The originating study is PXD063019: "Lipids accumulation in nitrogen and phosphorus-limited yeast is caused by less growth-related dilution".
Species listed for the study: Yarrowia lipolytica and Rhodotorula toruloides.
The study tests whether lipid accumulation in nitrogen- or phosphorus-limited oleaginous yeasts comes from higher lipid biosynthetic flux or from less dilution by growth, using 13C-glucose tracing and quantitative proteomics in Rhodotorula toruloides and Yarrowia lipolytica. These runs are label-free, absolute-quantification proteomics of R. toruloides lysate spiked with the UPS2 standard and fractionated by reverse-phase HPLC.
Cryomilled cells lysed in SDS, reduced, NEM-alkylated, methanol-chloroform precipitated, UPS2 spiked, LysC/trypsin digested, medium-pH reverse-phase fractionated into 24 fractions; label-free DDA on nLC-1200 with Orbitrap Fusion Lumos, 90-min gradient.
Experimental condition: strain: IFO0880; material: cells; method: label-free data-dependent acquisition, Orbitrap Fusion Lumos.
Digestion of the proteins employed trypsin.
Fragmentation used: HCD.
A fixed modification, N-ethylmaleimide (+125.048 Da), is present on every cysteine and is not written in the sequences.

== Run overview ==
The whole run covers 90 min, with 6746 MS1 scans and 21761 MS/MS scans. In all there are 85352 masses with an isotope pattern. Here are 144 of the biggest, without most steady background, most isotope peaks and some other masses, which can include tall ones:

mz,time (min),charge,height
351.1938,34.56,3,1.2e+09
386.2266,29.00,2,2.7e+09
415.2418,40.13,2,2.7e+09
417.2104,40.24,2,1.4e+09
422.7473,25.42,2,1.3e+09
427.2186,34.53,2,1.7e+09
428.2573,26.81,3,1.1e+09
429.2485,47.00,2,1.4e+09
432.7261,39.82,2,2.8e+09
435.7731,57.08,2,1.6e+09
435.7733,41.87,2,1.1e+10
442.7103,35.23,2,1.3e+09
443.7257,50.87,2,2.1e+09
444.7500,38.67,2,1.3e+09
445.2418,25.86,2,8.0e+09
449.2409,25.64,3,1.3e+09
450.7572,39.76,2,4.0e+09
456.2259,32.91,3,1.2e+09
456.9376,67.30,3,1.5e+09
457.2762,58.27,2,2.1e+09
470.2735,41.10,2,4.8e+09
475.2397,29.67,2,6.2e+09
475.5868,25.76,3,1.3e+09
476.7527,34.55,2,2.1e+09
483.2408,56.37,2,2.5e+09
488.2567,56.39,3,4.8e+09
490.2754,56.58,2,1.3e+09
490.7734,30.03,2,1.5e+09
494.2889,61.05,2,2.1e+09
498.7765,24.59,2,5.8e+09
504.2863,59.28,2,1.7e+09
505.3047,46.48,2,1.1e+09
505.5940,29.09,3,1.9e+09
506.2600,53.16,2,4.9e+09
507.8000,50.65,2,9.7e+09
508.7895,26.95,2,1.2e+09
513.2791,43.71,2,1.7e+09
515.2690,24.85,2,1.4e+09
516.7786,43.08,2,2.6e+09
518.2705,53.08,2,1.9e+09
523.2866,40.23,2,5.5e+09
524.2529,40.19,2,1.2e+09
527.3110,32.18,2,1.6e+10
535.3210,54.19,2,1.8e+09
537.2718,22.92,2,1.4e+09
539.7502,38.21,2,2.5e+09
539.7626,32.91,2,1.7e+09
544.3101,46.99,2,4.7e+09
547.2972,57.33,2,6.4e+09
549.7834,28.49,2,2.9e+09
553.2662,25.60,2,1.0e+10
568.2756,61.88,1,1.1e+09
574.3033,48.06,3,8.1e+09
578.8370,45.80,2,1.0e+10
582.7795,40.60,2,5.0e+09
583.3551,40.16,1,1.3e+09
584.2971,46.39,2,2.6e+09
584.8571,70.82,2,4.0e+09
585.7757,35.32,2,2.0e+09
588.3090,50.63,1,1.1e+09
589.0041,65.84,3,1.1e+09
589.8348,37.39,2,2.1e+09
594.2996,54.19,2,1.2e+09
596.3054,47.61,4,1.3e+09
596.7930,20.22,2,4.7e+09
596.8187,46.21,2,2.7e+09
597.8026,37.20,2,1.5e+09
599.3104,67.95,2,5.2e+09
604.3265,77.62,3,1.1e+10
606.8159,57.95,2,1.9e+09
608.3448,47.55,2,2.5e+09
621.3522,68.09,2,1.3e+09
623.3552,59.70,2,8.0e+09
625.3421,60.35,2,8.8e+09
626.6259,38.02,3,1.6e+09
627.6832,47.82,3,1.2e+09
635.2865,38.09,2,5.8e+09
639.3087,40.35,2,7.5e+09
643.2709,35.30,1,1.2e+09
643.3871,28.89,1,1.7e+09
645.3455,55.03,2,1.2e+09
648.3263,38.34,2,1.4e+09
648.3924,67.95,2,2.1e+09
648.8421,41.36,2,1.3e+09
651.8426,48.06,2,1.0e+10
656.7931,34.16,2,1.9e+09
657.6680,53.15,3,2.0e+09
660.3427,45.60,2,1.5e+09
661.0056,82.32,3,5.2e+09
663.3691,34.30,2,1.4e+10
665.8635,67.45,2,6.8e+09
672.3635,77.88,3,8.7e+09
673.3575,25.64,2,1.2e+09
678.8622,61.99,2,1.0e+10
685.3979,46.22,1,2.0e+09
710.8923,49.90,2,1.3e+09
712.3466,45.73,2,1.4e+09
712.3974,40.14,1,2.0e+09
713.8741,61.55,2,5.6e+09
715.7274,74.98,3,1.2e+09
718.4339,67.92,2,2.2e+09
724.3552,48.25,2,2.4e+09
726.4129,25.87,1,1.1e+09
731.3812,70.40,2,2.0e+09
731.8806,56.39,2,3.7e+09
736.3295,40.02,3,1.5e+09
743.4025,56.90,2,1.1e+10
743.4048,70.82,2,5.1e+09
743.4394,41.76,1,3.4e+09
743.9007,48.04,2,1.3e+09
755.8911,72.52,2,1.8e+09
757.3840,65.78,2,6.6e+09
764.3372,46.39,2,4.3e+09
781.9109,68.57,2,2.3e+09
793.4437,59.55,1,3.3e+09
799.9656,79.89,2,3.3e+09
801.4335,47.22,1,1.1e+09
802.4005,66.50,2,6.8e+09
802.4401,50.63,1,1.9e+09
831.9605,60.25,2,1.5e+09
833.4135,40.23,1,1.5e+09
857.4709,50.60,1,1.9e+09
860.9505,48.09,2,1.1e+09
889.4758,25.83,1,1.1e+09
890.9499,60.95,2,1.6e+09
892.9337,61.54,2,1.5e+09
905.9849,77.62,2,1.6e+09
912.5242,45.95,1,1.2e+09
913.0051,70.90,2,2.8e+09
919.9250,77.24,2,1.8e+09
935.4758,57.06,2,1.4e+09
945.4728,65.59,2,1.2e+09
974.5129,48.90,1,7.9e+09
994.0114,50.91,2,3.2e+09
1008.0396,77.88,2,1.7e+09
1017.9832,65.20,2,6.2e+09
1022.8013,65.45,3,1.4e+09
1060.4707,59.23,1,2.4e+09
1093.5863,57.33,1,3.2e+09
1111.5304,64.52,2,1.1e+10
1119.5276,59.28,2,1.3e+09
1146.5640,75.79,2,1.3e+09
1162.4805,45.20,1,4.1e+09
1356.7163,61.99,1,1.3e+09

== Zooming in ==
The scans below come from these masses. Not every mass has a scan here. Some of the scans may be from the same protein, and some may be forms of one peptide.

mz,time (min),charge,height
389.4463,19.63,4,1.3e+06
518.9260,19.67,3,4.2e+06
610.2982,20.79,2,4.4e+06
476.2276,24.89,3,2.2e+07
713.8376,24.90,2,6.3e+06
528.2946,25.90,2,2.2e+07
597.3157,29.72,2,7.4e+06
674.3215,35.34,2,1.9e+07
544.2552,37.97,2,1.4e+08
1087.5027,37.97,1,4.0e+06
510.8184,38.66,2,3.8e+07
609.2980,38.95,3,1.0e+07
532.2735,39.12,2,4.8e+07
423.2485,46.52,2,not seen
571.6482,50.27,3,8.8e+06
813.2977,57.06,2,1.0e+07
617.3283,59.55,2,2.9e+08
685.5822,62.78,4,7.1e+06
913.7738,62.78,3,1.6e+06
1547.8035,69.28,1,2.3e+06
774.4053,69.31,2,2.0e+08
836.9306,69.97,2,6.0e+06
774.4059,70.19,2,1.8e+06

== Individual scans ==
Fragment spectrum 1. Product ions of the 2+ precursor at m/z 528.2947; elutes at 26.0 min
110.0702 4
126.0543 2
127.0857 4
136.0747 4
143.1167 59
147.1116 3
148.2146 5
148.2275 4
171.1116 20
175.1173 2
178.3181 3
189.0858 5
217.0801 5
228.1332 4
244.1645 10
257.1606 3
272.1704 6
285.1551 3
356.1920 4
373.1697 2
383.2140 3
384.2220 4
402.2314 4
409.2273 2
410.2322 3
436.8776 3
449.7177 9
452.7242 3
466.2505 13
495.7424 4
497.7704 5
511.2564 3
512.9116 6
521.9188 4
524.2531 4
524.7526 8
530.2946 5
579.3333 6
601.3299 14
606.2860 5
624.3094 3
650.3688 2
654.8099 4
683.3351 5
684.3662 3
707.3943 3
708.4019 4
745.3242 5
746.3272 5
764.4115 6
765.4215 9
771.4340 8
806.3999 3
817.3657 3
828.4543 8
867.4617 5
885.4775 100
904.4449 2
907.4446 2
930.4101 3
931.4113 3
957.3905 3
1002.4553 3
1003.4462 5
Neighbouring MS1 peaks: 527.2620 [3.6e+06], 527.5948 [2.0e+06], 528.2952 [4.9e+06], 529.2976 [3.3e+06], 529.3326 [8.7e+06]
Peak assignments: 147.1116 [y1 +K] | 244.1645 [y2 +P] | 402.2314 [y4 +GT] | 530.2946 [y5 +Q] | 601.3299 [y6 +A] | 771.4340 [y8 +GL] | 828.4543 [y9 +G] | 885.4775 [y10 +G] | 171.1116 [b2 +AV] | 228.1332 [b3 +G] | 285.1551 [b4 +G] | 384.2220 [y4-H2O] | 867.4617 [y10-H2O] | 143.1167 [a2] | 257.1606 [a4]
Best hit: AVGGGLAQGTPK
Confidence: 99%

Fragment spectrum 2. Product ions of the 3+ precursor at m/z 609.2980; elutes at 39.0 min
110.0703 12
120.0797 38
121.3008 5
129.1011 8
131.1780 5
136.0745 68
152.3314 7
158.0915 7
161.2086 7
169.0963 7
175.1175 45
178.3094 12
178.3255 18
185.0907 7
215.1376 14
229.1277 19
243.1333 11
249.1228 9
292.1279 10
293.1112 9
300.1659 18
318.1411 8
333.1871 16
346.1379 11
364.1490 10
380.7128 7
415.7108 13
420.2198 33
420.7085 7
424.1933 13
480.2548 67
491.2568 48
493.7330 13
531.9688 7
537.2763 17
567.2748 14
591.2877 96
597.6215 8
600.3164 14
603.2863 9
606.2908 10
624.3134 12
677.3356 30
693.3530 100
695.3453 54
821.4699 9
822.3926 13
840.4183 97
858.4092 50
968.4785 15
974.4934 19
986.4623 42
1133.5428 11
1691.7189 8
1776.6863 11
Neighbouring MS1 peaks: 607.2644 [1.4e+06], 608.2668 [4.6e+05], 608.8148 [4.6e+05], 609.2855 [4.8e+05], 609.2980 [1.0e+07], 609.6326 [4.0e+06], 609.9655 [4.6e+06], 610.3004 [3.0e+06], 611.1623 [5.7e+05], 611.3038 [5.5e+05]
Peak assignments: 175.1175 [y1 +R] | 333.1871 [y3 +GT] | 420.2198 [y4 +S] | 491.2568 [y5 +A] | 693.3530 [y7 +TT] | 840.4183 [y8 +F] | 420.7085 [y8(2+)] | 968.4785 [y9 +Q] | 424.1933 [b4] | 537.2763 [b5 +I] | 624.3134 [b6 +S] | 695.3453 [b7 +A] | 858.4092 [b8 +Y] | 986.4623 [b9 +Q] | 493.7330 [b9(2+)] | 1133.5428 [b10 +F] | 567.2748 [b10(2+)] | 158.0915 [y1-NH3] | 606.2908 [b6-H2O] | 677.3356 [b7-H2O] | 249.1228 [int. FT] | 292.1279 [int. YQ] | 110.0703 [imm(H)] | 120.0797 [imm(F)] | 136.0745 [imm(Y)]
Best hit: ATHNISAYQFTTASGTR
Confidence: 99%

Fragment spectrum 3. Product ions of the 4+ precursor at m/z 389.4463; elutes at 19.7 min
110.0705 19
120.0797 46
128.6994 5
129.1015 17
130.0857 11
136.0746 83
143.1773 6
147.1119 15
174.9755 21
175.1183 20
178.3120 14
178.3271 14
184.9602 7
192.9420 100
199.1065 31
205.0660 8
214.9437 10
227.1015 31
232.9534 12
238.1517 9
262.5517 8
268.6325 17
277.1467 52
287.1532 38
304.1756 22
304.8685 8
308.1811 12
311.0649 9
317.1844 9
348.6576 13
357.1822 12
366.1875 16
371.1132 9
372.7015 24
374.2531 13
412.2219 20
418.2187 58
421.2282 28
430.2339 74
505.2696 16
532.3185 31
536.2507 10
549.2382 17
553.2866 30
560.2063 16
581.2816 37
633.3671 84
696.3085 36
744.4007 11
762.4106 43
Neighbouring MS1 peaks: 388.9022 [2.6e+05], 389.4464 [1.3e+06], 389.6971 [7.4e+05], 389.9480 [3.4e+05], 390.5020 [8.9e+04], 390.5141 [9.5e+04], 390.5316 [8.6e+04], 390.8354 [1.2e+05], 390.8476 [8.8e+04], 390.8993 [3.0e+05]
Peak assignments: 147.1119 [y1 +K] | 374.2531 [y3 +AR] | 238.1517 [y4(2+) +T] | 532.3185 [y5 +G] | 633.3671 [y6 +T] | 317.1844 [y6(2+)] | 762.4106 [y7 +E] | 430.2339 [y8(2+) +P] | 304.1756 [b2 +FR] | 418.2187 [b3 +N] | 581.2816 [b4 +Y] | 696.3085 [b5 +D] | 348.6576 [b5(2+)] | 129.1015 [y1-H2O] | 130.0857 [y1-NH3] | 308.1811 [y6-H2O(2+)] | 744.4007 [y7-H2O] | 372.7015 [y7-H2O(2+)] | 421.2282 [y8-H2O(2+)] | 553.2866 [a4] | 199.1065 [int. PE-CO] | 227.1015 [int. PE] | 549.2382 [int. RNYD] | 120.0797 [imm(F)] | 136.0746 [imm(Y)]
Best hit: FRNYDPETGTARK
Confidence: 99%

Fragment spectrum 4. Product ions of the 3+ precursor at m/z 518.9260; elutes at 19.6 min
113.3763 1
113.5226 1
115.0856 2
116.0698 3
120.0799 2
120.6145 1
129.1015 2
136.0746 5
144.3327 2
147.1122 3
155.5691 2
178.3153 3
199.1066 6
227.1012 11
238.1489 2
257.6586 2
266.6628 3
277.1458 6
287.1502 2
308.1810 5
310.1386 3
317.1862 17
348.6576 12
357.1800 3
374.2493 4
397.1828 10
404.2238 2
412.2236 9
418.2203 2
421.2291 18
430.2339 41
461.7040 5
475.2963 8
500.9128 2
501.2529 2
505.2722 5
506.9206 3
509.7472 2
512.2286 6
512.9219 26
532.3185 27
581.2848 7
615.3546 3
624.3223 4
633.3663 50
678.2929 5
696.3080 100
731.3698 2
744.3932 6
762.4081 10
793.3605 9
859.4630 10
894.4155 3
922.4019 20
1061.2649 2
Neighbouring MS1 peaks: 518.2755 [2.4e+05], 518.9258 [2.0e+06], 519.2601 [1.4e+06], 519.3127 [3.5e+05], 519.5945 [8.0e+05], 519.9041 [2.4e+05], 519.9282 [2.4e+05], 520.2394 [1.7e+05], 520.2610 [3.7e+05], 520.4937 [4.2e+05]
The same neutral mass as scan 3, in a different charge state and at about the same time. Shared peaks include that scan's y1, y3, y4(2+), y5, y6, y6(2+), y7 and y8(2+).
Peak assignments: 147.1122 [y1 +K] | 374.2493 [y3 +AR] | 475.2963 [y4 +T] | 238.1489 [y4(2+)] | 532.3185 [y5 +G] | 266.6628 [y5(2+)] | 633.3663 [y6 +T] | 317.1862 [y6(2+)] | 762.4081 [y7 +E] | 859.4630 [y8 +P] | 430.2339 [y8(2+)] | 418.2203 [b3 +FRN] | 581.2848 [b4 +Y] | 696.3080 [b5 +D] | 348.6576 [b5(2+)] | 793.3605 [b6 +P] | 397.1828 [b6(2+)] | 922.4019 [b7 +E] | 461.7040 [b7(2+)] | 512.2286 [b8(2+) +T] | 129.1015 [y1-H2O] | 257.6586 [y5-H2O(2+)] | 615.3546 [y6-H2O] | 308.1810 [y6-H2O(2+)] | 744.3932 [y7-H2O] | 421.2291 [y8-H2O(2+)] | 287.1502 [b2-NH3] | 678.2929 [b5-H2O] | 512.9219 [precursor-H2O(3+)] | 199.1066 [int. PE-CO] | 227.1012 [int. PE] | 120.0799 [imm(F)] | 136.0746 [imm(Y)]
Best hit: FRNYDPETGTARK
Confidence: 99%

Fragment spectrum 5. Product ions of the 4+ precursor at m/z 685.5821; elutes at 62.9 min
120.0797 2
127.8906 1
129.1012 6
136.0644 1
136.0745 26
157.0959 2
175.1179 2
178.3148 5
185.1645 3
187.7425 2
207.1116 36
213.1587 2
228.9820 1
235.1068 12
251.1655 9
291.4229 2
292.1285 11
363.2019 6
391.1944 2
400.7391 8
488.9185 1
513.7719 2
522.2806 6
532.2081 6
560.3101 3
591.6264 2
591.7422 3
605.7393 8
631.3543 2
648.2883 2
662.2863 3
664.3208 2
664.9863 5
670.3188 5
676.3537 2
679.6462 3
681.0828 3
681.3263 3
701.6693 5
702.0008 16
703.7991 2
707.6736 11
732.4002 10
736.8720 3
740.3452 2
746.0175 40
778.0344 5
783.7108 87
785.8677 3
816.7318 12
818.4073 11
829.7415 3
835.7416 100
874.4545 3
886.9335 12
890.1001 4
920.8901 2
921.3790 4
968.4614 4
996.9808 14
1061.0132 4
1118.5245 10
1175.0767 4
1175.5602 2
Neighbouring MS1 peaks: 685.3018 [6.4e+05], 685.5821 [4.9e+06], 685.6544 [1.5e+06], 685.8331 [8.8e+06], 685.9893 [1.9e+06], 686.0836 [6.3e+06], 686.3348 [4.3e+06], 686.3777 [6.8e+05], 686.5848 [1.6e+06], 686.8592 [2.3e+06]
Peak assignments: 175.1179 [y1 +R] | 251.1655 [y4(2+) +LGR] | 400.7391 [y7(2+) +AID] | 522.2806 [y9(2+) +QD] | 736.8720 [y13(2+)] | 818.4073 [y14(2+) +Y] | 886.9335 [y15(2+) +H] | 591.6264 [y15(3+)] | 968.4614 [y16(2+) +Y] | 996.9808 [y17(2+) +G] | 664.9863 [y17(3+)] | 1061.0132 [y18(2+) +Q] | 707.6736 [y18(3+)] | 1118.5245 [y19(2+) +D] | 746.0175 [y19(3+)] | 1175.0767 [y20(2+) +L] | 783.7108 [y20(3+)] | 816.7318 [y21(3+) +V] | 835.7416 [y22(3+) +G] | 890.1001 [y23(3+) +Y] | 235.1068 [b2 +AY] | 292.1285 [b3 +G] | 391.1944 [b4 +V] | 513.7719 [y9-NH3(2+)] | 207.1116 [a2] | 363.2019 [a4] | 681.0828 [precursor-H2O(4+)] | 681.3263 [precursor-NH3(4+)] | 129.1012 [int. GV-CO] | 157.0959 [int. GV] | 185.1645 [int. VL-CO] | 213.1587 [int. VL] | 136.0745 [imm(Y)]
Best hit: AYGVLDQGYHYNLSDQDAIDLGRR
Confidence: 99%

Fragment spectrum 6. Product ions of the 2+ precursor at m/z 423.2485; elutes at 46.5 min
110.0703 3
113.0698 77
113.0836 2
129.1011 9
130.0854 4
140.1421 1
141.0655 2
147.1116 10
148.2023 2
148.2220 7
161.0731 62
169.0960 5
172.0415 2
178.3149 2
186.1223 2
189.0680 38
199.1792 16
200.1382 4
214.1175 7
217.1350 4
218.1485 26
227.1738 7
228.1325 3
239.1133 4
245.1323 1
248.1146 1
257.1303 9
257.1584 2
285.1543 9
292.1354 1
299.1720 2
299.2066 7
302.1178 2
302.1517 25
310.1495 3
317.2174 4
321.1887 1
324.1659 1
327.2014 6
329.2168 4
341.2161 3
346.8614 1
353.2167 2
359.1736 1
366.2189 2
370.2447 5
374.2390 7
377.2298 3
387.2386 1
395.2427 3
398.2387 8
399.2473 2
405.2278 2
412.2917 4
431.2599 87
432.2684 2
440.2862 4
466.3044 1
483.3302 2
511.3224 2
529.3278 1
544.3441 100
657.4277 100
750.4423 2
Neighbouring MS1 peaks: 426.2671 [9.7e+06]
Peak assignments: 147.1116 [y1 +K] | 218.1485 [y2 +A] | 317.2174 [y3 +V] | 374.2390 [y4 +G] | 431.2599 [y5 +G] | 544.3441 [y6 +L] | 657.4277 [y7 +L] | 329.2168 [y7(2+)] | 189.0680 [b2 +GM] | 302.1517 [b3 +L] | 129.1011 [y1-H2O] | 130.0854 [y1-NH3] | 200.1382 [y2-H2O] | 299.2066 [y3-H2O] | 161.0731 [a2] | 199.1792 [int. LL-CO] | 214.1175 [int. GGV] | 217.1350 [int. ML-CO] | 227.1738 [int. LL] | 228.1325 [int. LGG] | 245.1323 [int. ML] | 285.1543 [int. GGVA] | 327.2014 [int. LGGV] | 341.2161 [int. LLGG]
Best hit: GMLLGGVAK
Confidence: 99%

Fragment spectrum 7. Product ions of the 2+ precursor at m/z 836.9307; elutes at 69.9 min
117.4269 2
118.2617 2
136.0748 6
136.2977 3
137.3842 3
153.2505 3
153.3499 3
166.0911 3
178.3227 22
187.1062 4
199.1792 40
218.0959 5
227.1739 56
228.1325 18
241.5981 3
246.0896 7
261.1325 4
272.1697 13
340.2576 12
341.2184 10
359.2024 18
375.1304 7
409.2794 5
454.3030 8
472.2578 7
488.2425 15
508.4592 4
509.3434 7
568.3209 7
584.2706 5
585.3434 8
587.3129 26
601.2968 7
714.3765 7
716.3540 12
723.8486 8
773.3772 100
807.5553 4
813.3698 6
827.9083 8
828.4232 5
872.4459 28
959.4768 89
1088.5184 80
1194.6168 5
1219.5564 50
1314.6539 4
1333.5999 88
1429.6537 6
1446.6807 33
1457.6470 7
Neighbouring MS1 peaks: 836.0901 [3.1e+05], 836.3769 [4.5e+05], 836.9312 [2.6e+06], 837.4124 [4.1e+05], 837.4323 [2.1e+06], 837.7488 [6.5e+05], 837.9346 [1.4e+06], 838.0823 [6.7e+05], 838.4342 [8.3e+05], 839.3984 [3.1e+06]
Peak assignments: 272.1697 [y2 +PR] | 359.2024 [y3 +S] | 488.2425 [y4 +E] | 587.3129 [y5 +V] | 716.3540 [y6 +E] | 773.3772 [y7 +G] | 872.4459 [y8 +V] | 959.4768 [y9 +S] | 1088.5184 [y10 +E] | 1219.5564 [y11 +M] | 1333.5999 [y12 +N] | 1446.6807 [y13 +I] | 723.8486 [y13(2+)] | 227.1739 [b2 +LL] | 340.2576 [b3 +I] | 454.3030 [b4 +N] | 585.3434 [b5 +M] | 714.3765 [b6 +E] | 1314.6539 [b12] | 1429.6537 [y13-NH3] | 568.3209 [b5-NH3] | 199.1792 [a2] | 828.4232 [precursor-NH3(2+)] | 187.1062 [int. SV] | 218.0959 [int. NM-CO] | 228.1325 [int. IN] | 246.0896 [int. NM] | 341.2184 [int. LIN] | 375.1304 [int. NME] | 472.2578 [int. LINM]
Best hit: LLINMESVGEVESPR
Confidence: 99%

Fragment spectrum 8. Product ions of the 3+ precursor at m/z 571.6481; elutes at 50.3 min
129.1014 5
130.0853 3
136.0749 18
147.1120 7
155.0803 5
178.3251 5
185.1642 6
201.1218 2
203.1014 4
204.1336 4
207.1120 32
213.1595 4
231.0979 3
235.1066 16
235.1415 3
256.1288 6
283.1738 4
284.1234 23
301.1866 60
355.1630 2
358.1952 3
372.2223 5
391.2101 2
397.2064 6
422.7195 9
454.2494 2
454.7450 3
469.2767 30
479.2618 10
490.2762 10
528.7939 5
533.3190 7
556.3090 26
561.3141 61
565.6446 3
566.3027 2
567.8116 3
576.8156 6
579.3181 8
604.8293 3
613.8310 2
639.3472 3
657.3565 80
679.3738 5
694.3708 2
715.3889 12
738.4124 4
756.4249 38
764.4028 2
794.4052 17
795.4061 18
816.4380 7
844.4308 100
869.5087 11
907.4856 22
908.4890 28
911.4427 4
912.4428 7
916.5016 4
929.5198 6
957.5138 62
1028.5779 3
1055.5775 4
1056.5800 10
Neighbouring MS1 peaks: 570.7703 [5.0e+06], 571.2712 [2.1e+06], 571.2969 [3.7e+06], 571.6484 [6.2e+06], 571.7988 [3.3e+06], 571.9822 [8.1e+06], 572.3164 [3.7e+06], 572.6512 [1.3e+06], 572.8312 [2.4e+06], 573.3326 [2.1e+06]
Peak assignments: 147.1120 [y1 +K] | 204.1336 [y2 +G] | 301.1866 [y3 +P] | 372.2223 [y4 +A] | 469.2767 [y5 +P] | 235.1415 [y5(2+)] | 556.3090 [y6 +S] | 657.3565 [y7 +T] | 756.4249 [y8 +V] | 869.5087 [y9 +L] | 1055.5775 [y11 +GE] | 576.8156 [y12(2+) +P] | 391.2101 [b3 +RSF] | 490.2762 [b4 +V] | 561.3141 [b5 +A] | 715.3889 [b7 +PG] | 358.1952 [b7(2+)] | 844.4308 [b8 +E] | 422.7195 [b8(2+)] | 957.5138 [b9 +L] | 479.2618 [b9(2+)] | 1056.5800 [b10 +V] | 528.7939 [b10(2+)] | 579.3181 [b11(2+) +T] | 129.1014 [y1-H2O] | 130.0853 [y1-NH3] | 283.1738 [y3-H2O] | 639.3472 [y7-H2O] | 738.4124 [y8-H2O] | 567.8116 [y12-H2O(2+)] | 613.8310 [b12-H2O(2+)] | 533.3190 [a5] | 816.4380 [a8] | 929.5198 [a9] | 565.6446 [precursor-H2O(3+)] | 155.0803 [int. PG] | 185.1642 [int. LV-CO] | 201.1218 [int. VT] | 207.1120 [int. SF-CO] | 213.1595 [int. LV] | 235.1066 [int. SF] | 256.1288 [int. SPA] | 284.1234 [int. PGE] | 355.1630 [int. APGE] | 397.2064 [int. PGEL]
Best hit: RSFVAPGELVTSPAPGK
Confidence: 99%

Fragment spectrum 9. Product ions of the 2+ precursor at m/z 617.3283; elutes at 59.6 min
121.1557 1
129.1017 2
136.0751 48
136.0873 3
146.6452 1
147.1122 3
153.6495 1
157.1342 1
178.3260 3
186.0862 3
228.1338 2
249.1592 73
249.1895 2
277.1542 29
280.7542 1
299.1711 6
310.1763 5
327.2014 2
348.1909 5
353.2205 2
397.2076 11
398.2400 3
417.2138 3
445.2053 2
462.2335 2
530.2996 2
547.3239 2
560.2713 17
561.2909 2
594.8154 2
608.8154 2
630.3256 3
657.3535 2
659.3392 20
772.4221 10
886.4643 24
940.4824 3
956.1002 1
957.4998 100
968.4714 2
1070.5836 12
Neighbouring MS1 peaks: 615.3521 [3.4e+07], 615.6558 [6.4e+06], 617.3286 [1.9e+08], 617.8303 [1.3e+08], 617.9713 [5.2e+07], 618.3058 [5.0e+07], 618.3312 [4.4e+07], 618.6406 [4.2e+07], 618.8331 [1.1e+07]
Peak assignments: 147.1122 [y1 +K] | 310.1763 [y2 +Y] | 397.2076 [y3 +S] | 560.2713 [y4 +Y] | 659.3392 [y5 +V] | 772.4221 [y6 +L] | 886.4643 [y7 +N] | 957.4998 [y8 +A] | 1070.5836 [y9 +L] | 277.1542 [b2 +YL] | 348.1909 [b3 +A] | 462.2335 [b4 +N] | 129.1017 [y1-H2O] | 940.4824 [y8-NH3] | 445.2053 [b4-NH3] | 657.3535 [b6-NH3] | 249.1592 [a2] | 608.8154 [precursor-NH3(2+)] | 186.0862 [int. AN] | 228.1338 [int. NL] | 299.1711 [int. LAN] | 327.2014 [int. NLV] | 398.2400 [int. ANLV] | 136.0751 [imm(Y)]
Best hit: YLANLVYSYK
Confidence: 99%

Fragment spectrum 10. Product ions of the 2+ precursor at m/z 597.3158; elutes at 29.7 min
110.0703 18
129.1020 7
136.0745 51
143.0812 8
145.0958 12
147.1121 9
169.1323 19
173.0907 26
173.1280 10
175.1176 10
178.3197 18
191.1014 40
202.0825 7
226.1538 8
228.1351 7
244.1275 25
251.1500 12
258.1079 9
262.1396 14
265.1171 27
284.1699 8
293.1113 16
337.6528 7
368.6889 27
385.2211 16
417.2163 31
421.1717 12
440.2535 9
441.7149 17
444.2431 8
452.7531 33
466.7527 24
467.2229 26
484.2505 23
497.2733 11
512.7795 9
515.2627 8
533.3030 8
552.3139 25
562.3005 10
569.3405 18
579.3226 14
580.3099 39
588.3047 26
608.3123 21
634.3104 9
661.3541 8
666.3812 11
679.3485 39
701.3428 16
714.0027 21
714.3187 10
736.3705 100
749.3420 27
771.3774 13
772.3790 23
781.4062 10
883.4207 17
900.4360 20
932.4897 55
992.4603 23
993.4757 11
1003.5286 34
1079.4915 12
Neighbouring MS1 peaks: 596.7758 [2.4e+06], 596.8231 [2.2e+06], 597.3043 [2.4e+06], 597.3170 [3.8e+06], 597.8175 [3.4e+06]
Peak assignments: 191.1014 [y2 +TA] | 262.1396 [y3 +A] | 251.1500 [b2 +HL] | 608.3123 [b5 +QTQ] | 679.3485 [b6 +A] | 736.3705 [b7 +G] | 368.6889 [b7(2+)] | 417.2163 [b8(2+) +P] | 932.4897 [b9 +V] | 466.7527 [b9(2+)] | 1003.5286 [b10 +A] | 173.0907 [y2-H2O] | 244.1275 [y3-H2O] | 497.2733 [y6-H2O] | 588.3047 [precursor-H2O(2+)] | 110.0703 [imm(H)]
Best hit: HLQTQAGPVATA
Confidence: 99%

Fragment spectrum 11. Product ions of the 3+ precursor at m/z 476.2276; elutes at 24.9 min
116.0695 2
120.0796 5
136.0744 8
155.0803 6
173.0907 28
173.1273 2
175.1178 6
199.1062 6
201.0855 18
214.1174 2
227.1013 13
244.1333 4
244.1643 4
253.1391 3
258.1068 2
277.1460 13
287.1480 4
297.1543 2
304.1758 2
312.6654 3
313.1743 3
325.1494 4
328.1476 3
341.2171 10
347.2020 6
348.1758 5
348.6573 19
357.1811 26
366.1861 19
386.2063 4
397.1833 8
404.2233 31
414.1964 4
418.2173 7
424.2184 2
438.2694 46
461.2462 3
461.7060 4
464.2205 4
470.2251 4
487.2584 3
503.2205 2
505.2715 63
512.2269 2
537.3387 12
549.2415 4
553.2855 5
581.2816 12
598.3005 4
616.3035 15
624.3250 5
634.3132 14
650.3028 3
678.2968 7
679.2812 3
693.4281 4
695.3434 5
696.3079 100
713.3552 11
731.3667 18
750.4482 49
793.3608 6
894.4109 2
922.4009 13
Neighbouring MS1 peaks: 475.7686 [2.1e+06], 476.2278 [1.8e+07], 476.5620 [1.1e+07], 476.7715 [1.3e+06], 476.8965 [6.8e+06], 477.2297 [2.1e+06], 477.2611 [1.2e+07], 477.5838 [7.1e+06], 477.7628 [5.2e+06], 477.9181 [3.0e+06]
Compared with scan 3, the neutral mass is about 128.10 Da lighter. Shared peaks include scan 3's b2, b3, b4, b5 and b5(2+). Shifted by that mass, divided by the ion's charge: that scan's y5 to 404.2233 (y4 here), y6 to 505.2715 (y5 here), y6(2+) to 253.1391 (y5(2+) here), y7 to 634.3132 (y6 here), y8(2+) to 366.1861 (y7(2+) here).
Peak assignments: 175.1178 [y1 +R] | 347.2020 [y3 +TA] | 404.2233 [y4 +G] | 505.2715 [y5 +T] | 253.1391 [y5(2+)] | 634.3132 [y6 +E] | 731.3667 [y7 +P] | 366.1861 [y7(2+)] | 304.1758 [b2 +FR] | 418.2173 [b3 +N] | 581.2816 [b4 +Y] | 696.3079 [b5 +D] | 348.6573 [b5(2+)] | 793.3608 [b6 +P] | 397.1833 [b6(2+)] | 922.4009 [b7 +E] | 461.7060 [b7(2+)] | 512.2269 [b8(2+) +T] | 487.2584 [y5-H2O] | 244.1333 [y5-H2O(2+)] | 616.3035 [y6-H2O] | 713.3552 [y7-H2O] | 357.1811 [y7-H2O(2+)] | 287.1480 [b2-NH3] | 678.2968 [b5-H2O] | 679.2812 [b5-NH3] | 503.2205 [b8-H2O(2+)] | 553.2855 [a4] | 894.4109 [a7] | 470.2251 [precursor-H2O(3+)] | 155.0803 [int. TA-H2O] | 173.0907 [int. TA] | 199.1062 [int. PE-CO] | 227.1013 [int. PE] | 328.1476 [int. PET] | 549.2415 [int. RNYD] | 120.0796 [imm(F)] | 136.0744 [imm(Y)]
Best hit: FRNYDPETGTAR
Confidence: 99%

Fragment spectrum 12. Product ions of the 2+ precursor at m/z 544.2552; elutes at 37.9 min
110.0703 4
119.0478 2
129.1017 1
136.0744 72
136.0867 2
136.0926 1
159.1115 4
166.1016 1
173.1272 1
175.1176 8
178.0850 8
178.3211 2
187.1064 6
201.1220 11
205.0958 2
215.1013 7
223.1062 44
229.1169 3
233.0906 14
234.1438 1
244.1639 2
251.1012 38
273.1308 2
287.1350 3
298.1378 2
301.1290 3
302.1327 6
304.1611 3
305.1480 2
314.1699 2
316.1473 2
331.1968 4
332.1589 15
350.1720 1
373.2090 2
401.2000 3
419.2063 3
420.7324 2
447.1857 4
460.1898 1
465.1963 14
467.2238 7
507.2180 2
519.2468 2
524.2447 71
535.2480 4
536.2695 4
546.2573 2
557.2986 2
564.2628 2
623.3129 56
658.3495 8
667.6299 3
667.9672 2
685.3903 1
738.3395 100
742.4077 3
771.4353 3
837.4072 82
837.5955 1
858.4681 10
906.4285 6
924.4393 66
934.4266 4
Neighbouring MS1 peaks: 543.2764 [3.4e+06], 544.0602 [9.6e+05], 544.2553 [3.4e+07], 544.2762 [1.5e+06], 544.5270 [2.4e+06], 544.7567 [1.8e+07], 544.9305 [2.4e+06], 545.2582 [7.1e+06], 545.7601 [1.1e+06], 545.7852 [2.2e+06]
Peak assignments: 175.1176 [y1 +R] | 304.1611 [y2 +E] | 467.2238 [y3 +Y] | 524.2447 [y4 +G] | 623.3129 [y5 +V] | 738.3395 [y6 +D] | 837.4072 [y7 +V] | 419.2063 [y7(2+)] | 924.4393 [y8 +S] | 251.1012 [b2 +YS] | 350.1720 [b3 +V] | 465.1963 [b4 +D] | 564.2628 [b5 +V] | 287.1350 [y2-NH3] | 507.2180 [y4-NH3] | 906.4285 [y8-H2O] | 233.0906 [b2-H2O] | 332.1589 [b3-H2O] | 447.1857 [b4-H2O] | 546.2573 [b5-H2O] | 223.1062 [a2] | 536.2695 [a5] | 535.2480 [precursor-H2O(2+)] | 159.1115 [int. SV-CO] | 187.1064 [int. SV] | 215.1013 [int. VD] | 302.1327 [int. SVD] | 314.1699 [int. VDV] | 401.2000 [int. SVDV] | 136.0744 [imm(Y)]
Best hit: YSVDVGYER
Confidence: 99%
Further peaks fit a co-eluting peptide: DLSITQANPK, 2+, precursor 543.79. Ions: 229.1169 [b2] | 244.1639 [y2] | 316.1473 [b3] | 557.2986 [y5] | 658.3495 [y6] | 771.4353 [y7] | 858.4681 [y8]

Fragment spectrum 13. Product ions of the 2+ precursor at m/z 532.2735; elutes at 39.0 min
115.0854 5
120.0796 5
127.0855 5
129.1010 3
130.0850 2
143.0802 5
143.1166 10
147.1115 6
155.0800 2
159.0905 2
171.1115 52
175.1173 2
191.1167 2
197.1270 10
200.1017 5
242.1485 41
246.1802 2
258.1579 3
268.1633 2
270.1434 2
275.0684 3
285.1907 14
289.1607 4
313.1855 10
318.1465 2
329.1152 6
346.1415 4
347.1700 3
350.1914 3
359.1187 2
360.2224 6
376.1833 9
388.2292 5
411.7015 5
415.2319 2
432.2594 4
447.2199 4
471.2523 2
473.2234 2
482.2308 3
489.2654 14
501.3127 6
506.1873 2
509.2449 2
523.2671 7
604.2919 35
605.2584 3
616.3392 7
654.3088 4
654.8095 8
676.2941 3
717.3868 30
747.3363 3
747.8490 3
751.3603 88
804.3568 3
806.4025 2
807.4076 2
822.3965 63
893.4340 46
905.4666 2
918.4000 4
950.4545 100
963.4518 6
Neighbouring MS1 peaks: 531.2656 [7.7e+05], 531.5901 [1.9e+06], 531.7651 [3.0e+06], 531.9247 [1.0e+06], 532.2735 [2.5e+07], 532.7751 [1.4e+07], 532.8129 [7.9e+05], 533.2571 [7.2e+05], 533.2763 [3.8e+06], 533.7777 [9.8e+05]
Peak assignments: 147.1115 [y1 +K] | 246.1802 [y2 +V] | 360.2224 [y3 +N] | 489.2654 [y4 +E] | 604.2919 [y5 +D] | 751.3603 [y6 +F] | 376.1833 [y6(2+)] | 822.3965 [y7 +A] | 411.7015 [y7(2+)] | 893.4340 [y8 +A] | 447.2199 [y8(2+)] | 950.4545 [y9 +G] | 171.1115 [b2 +LG] | 242.1485 [b3 +A] | 313.1855 [b4 +A] | 129.1010 [y1-H2O] | 130.0850 [y1-NH3] | 471.2523 [y4-H2O] | 143.1166 [a2] | 285.1907 [a4] | 523.2671 [precursor-H2O(2+)] | 115.0854 [int. AA-CO] | 143.0802 [int. AA] | 200.1017 [int. GAA] | 347.1700 [int. GAAF] | 359.1187 [int. DEN] | 506.1873 [int. FDEN] | 120.0796 [imm(F)]
Best hit: LGAAFDENVK
Confidence: 99%

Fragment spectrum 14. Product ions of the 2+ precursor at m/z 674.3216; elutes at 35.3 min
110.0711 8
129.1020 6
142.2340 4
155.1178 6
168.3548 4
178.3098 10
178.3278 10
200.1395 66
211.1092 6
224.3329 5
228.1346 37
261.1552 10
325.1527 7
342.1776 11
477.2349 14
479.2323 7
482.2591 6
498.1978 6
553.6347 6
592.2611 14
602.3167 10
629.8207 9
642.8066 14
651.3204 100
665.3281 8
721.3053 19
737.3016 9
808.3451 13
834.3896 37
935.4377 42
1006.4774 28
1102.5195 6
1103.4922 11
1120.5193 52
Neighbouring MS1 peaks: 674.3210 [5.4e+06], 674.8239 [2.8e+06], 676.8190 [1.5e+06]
Peak assignments: 261.1552 [y3 +GGK] | 477.2349 [y5 +TD] | 592.2611 [y6 +D] | 721.3053 [y7 +E] | 834.3896 [y8 +L] | 935.4377 [y9 +T] | 1006.4774 [y10 +A] | 1120.5193 [y11 +N] | 228.1346 [b2 +NL] | 342.1776 [b3 +N] | 129.1020 [y1-H2O] | 1103.4922 [y11-NH3] | 211.1092 [b2-NH3] | 325.1527 [b3-NH3] | 200.1395 [a2] | 665.3281 [precursor-H2O(2+)]
Best hit: NLNATLEDTDGGK
Confidence: 99%

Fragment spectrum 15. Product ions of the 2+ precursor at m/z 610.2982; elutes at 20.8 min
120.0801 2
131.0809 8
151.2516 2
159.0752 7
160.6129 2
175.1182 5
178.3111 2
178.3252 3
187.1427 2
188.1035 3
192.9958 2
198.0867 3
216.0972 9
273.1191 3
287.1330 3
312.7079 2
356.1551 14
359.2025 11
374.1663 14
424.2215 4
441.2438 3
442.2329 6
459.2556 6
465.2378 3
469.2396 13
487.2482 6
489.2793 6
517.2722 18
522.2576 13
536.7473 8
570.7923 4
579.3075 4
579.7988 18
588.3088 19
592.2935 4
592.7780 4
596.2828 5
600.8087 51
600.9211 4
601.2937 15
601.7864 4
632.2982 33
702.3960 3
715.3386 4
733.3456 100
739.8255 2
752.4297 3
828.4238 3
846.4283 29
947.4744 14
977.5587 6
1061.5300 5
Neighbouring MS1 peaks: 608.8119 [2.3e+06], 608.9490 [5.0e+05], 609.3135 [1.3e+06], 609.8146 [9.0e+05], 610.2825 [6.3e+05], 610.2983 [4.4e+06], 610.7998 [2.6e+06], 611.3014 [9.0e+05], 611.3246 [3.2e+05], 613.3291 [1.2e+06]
Peak assignments: 175.1182 [y1 +R] | 359.2025 [y3 +PS] | 517.2722 [y5 +GT] | 632.2982 [y6 +N[Deamidated]] | 733.3456 [y7 +T] | 846.4283 [y8 +L] | 947.4744 [y9 +T] | 1061.5300 [y10 +N] | 159.0752 [b2 +SA] | 273.1191 [b3 +N] | 374.1663 [b4 +T] | 487.2482 [b5 +L] | 715.3386 [y7-H2O] | 828.4238 [y8-H2O] | 465.2378 [y9-H2O(2+)] | 522.2576 [y10-H2O(2+)] | 356.1551 [b4-H2O] | 469.2396 [b5-H2O] | 131.0809 [a2] | 459.2556 [a5] | 601.2937 [precursor-H2O(2+)] | 601.7864 [precursor-NH3(2+)] | 188.1035 [int. NT-CO] | 198.0867 [int. NT-H2O] | 216.0972 [int. NT] | 287.1330 [int. ANT]
Best hit: SANTLTN[Deamidated]GTPSR
Confidence: 99%

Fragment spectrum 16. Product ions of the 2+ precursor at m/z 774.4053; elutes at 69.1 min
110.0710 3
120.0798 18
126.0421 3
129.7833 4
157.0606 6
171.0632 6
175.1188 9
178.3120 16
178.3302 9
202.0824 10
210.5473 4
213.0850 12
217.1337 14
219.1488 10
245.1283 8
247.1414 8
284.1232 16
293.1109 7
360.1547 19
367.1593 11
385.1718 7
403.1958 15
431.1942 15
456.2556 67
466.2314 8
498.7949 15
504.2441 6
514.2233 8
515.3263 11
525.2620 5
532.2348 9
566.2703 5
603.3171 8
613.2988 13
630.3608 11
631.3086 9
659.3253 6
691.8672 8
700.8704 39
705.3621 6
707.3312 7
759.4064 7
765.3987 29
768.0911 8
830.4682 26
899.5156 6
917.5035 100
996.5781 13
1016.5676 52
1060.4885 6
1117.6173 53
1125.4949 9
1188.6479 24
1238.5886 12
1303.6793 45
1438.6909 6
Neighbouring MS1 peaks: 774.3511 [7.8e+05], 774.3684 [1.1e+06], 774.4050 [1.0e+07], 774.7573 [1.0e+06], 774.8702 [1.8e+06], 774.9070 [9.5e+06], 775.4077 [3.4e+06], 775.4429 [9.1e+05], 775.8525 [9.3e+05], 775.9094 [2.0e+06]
Peak assignments: 175.1188 [y1 +R] | 515.3263 [y4 +LVQ] | 630.3608 [y5 +D] | 830.4682 [y7 +SL] | 917.5035 [y8 +S] | 1016.5676 [y9 +V] | 1117.6173 [y10 +T] | 1188.6479 [y11 +A] | 1303.6793 [y12 +D] | 700.8704 [y13(2+) +P] | 245.1283 [b2 +FP] | 360.1547 [b3 +D] | 431.1942 [b4 +A] | 532.2348 [b5 +T] | 631.3086 [b6 +V] | 691.8672 [y13-H2O(2+)] | 514.2233 [b5-H2O] | 613.2988 [b6-H2O] | 217.1337 [a2] | 403.1958 [a4] | 504.2441 [a5] | 765.3987 [precursor-H2O(2+)] | 213.0850 [int. PD] | 284.1232 [int. PDA] | 385.1718 [int. PDAT] | 120.0798 [imm(F)]
Best hit: FPDATVSSLDLVQR
Confidence: 99%

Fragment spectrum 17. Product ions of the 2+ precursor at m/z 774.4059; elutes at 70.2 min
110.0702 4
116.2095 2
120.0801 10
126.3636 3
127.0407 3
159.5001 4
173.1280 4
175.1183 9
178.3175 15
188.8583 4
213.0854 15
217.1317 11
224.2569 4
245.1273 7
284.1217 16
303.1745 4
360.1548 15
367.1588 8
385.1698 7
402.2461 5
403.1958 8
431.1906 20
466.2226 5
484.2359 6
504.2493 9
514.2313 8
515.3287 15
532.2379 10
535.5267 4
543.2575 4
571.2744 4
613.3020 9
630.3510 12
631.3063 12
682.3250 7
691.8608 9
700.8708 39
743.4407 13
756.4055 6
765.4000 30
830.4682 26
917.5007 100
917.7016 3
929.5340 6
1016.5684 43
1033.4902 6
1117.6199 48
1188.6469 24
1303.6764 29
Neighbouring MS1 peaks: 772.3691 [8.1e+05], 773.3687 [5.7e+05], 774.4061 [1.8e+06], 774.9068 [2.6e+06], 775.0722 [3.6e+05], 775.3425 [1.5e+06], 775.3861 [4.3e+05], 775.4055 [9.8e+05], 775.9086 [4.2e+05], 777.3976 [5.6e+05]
The same precursor as scan 16. The peaks in common include that scan's y5, y7, y8, y9, y10, y11, y12 and y13(2+).
Peak assignments: 175.1183 [y1 +R] | 303.1745 [y2 +Q] | 402.2461 [y3 +V] | 515.3287 [y4 +L] | 630.3510 [y5 +D] | 743.4407 [y6 +L] | 830.4682 [y7 +S] | 917.5007 [y8 +S] | 1016.5684 [y9 +V] | 1117.6199 [y10 +T] | 1188.6469 [y11 +A] | 1303.6764 [y12 +D] | 700.8708 [y13(2+) +P] | 245.1273 [b2 +FP] | 360.1548 [b3 +D] | 431.1906 [b4 +A] | 532.2379 [b5 +T] | 631.3063 [b6 +V] | 1033.4902 [b10] | 691.8608 [y13-H2O(2+)] | 514.2313 [b5-H2O] | 613.3020 [b6-H2O] | 217.1317 [a2] | 403.1958 [a4] | 765.4000 [precursor-H2O(2+)] | 213.0854 [int. PD] | 284.1217 [int. PDA] | 385.1698 [int. PDAT] | 484.2359 [int. PDATV] | 120.0801 [imm(F)]
Best hit: FPDATVSSLDLVQR
Confidence: 99%

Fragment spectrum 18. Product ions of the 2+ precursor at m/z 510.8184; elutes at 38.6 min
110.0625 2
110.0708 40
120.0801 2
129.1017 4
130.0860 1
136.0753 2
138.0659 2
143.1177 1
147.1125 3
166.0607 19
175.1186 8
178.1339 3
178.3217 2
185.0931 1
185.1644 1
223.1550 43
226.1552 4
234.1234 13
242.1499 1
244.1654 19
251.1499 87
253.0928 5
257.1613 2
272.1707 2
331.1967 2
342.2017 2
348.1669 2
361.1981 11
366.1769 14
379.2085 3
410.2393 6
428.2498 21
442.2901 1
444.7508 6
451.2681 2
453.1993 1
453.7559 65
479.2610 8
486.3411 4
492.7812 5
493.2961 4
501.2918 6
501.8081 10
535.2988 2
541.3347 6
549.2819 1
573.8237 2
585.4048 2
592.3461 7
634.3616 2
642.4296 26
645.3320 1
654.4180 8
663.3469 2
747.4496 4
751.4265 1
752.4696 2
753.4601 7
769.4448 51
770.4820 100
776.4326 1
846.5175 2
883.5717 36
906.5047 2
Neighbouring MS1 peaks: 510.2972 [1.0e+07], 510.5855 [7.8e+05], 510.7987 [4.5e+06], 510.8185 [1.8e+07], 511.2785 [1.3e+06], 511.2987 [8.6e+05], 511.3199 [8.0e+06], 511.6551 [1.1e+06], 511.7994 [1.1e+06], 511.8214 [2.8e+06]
Peak assignments: 175.1186 [y1 +R] | 486.3411 [y4 +VIV] | 585.4048 [y5 +V] | 642.4296 [y6 +G] | 770.4820 [y7 +Q] | 883.5717 [y8 +L] | 442.2901 [y8(2+)] | 251.1499 [b2 +HL] | 379.2085 [b3 +Q] | 535.2988 [b5 +GV] | 634.3616 [b6 +V] | 747.4496 [b7 +I] | 846.5175 [b8 +V] | 257.1613 [y2-NH3] | 753.4601 [y7-NH3] | 361.1981 [b3-H2O] | 223.1550 [a2] | 501.8081 [precursor-H2O(2+)] | 242.1499 [int. LQ] | 110.0708 [imm(H)]
Best hit: HLQGVVIVR
Confidence: 99%
Further peaks fit a co-eluting peptide: IHDIIPSPK, 2+, precursor 510.30. Ions: 147.1125 [y1] | 244.1654 [y2] | 331.1967 [y3] | 366.1769 [b3] | 428.2498 [y4] | 479.2610 [b4] | 541.3347 [y5] | 592.3461 [b5] | 654.4180 [y6] | 769.4448 [y7] | 776.4326 [b7] | 906.5047 [y8]

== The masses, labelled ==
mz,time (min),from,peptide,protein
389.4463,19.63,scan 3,FRNYDPETGTARK,Coiled-coil domain containing (A0A511KI94)
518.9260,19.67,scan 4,FRNYDPETGTARK,Coiled-coil domain containing (A0A511KI94)
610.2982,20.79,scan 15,SANTLTN[Deamidated]GTPSR,BY PROTMAP: gi|647397490|emb|CDR40527.1| RHTO0S05e04566g1_1 [Rhodosporidium toruloides] (A0A0K3CK21)
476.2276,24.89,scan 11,FRNYDPETGTAR,Coiled-coil domain containing (A0A511KI94)
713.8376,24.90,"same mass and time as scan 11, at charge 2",FRNYDPETGTAR,Coiled-coil domain containing (A0A511KI94)
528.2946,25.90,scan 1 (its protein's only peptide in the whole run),AVGGGLAQGTPK,Serine/threonine-protein phosphatase 2A 56 kDa regulatory subunit (A0A511KGI6) (rests on one peptide)
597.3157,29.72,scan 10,HLQTQAGPVATA,FGENESH: predicted gene_1.669 protein (A0A0K3C7L3)
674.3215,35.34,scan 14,NLNATLEDTDGGK,BY PROTMAP: gi|472587509|gb|EMS25005.1| cohesin complex subunit SA-1/2 [Rhodosporidium toruloides NP11] gi|647398558|emb|CDR42575.1| RHTO0S07e01508g1_1 [Rhodosporidium toruloides] (A0A0K3CDJ1)
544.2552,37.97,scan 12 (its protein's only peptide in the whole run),YSVDVGYER,RHTO0S03e00914g1_1 (A0A061ALA4) (rests on one peptide)
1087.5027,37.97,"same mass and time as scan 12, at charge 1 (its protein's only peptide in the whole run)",YSVDVGYER,RHTO0S03e00914g1_1 (A0A061ALA4) (rests on one peptide)
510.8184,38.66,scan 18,HLQGVVIVR,BY PROTMAP: gi|472587509|gb|EMS25005.1| cohesin complex subunit SA-1/2 [Rhodosporidium toruloides NP11] gi|647398558|emb|CDR42575.1| RHTO0S07e01508g1_1 [Rhodosporidium toruloides] (A0A0K3CDJ1)
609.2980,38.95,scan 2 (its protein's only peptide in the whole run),ATHNISAYQFTTASGTR,Ribosomal protein S5 domain 2-type fold (A0A2T0AHI0) (rests on one peptide)
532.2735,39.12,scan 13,LGAAFDENVK,BY PROTMAP: gi|472587509|gb|EMS25005.1| cohesin complex subunit SA-1/2 [Rhodosporidium toruloides NP11] gi|647398558|emb|CDR42575.1| RHTO0S07e01508g1_1 [Rhodosporidium toruloides] (A0A0K3CDJ1)
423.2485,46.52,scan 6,GMLLGGVAK,BY PROTMAP: gi|647397490|emb|CDR40527.1| RHTO0S05e04566g1_1 [Rhodosporidium toruloides] (A0A0K3CK21)
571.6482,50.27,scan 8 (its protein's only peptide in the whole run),RSFVAPGELVTSPAPGK,BY PROTMAP: gi|647395945|emb|CDR37871.1| RHTO0S03e00496g1_1 [Rhodosporidium toruloides] (A0A0K3CIN2) (rests on one peptide)
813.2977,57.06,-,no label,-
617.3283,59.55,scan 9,YLANLVYSYK,FGENESH: predicted gene_1.669 protein (A0A0K3C7L3)
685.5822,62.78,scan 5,AYGVLDQGYHYNLSDQDAIDLGRR,FGENESH: predicted gene_1.669 protein (A0A0K3C7L3)
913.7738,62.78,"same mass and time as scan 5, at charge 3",AYGVLDQGYHYNLSDQDAIDLGRR,FGENESH: predicted gene_1.669 protein (A0A0K3C7L3)
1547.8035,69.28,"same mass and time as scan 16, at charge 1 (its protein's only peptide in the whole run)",FPDATVSSLDLVQR,3-beta hydroxysteroid dehydrogenase/isomerase family-domain containing protein (A0A2T0AIC1) (rests on one peptide)
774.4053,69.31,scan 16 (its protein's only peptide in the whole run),FPDATVSSLDLVQR,3-beta hydroxysteroid dehydrogenase/isomerase family-domain containing protein (A0A2T0AIC1) (rests on one peptide)
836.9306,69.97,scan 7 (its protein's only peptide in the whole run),LLINMESVGEVESPR,NAD-dependent protein deacetylase (A0A2S9ZWY8) (rests on one peptide)
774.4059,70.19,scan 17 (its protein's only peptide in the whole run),FPDATVSSLDLVQR,3-beta hydroxysteroid dehydrogenase/isomerase family-domain containing protein (A0A2T0AIC1) (rests on one peptide)

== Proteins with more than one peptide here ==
- Scans 3, 4 and 11: 2 peptides of Coiled-coil domain containing (Rt10032_c08g3613, A0A511KI94). These scans cover residues 41-53 of its 161 residues.
- Scans 5, 9 and 10: 3 peptides of FGENESH: predicted gene_1.669 protein (FGENESH: predicted gene_1.669, A0A0K3C7L3). These scans cover residues 163-172, 250-273 and 320-331 of its 340 residues.
- Scans 6 and 15: 2 peptides of BY PROTMAP: gi|647397490|emb|CDR40527.1| RHTO0S05e04566g1_1 [Rhodosporidium toruloides] (FGENESH: predicted gene_6.354, A0A0K3CK21). These scans cover residues 383-391 and 691-702 of its 1106 residues.
- Scans 13, 14 and 18: 3 peptides of BY PROTMAP: gi|472587509|gb|EMS25005.1| cohesin complex subunit SA-1/2 [Rhodosporidium toruloides NP11] gi|647398558|emb|CDR42575.1| RHTO0S07e01508g1_1 [Rhodosporidium toruloides] (FGENESH: predicted gene_7.15, A0A0K3CDJ1). These scans cover residues 883-895, 1159-1168 and 1222-1230 of its 1530 residues.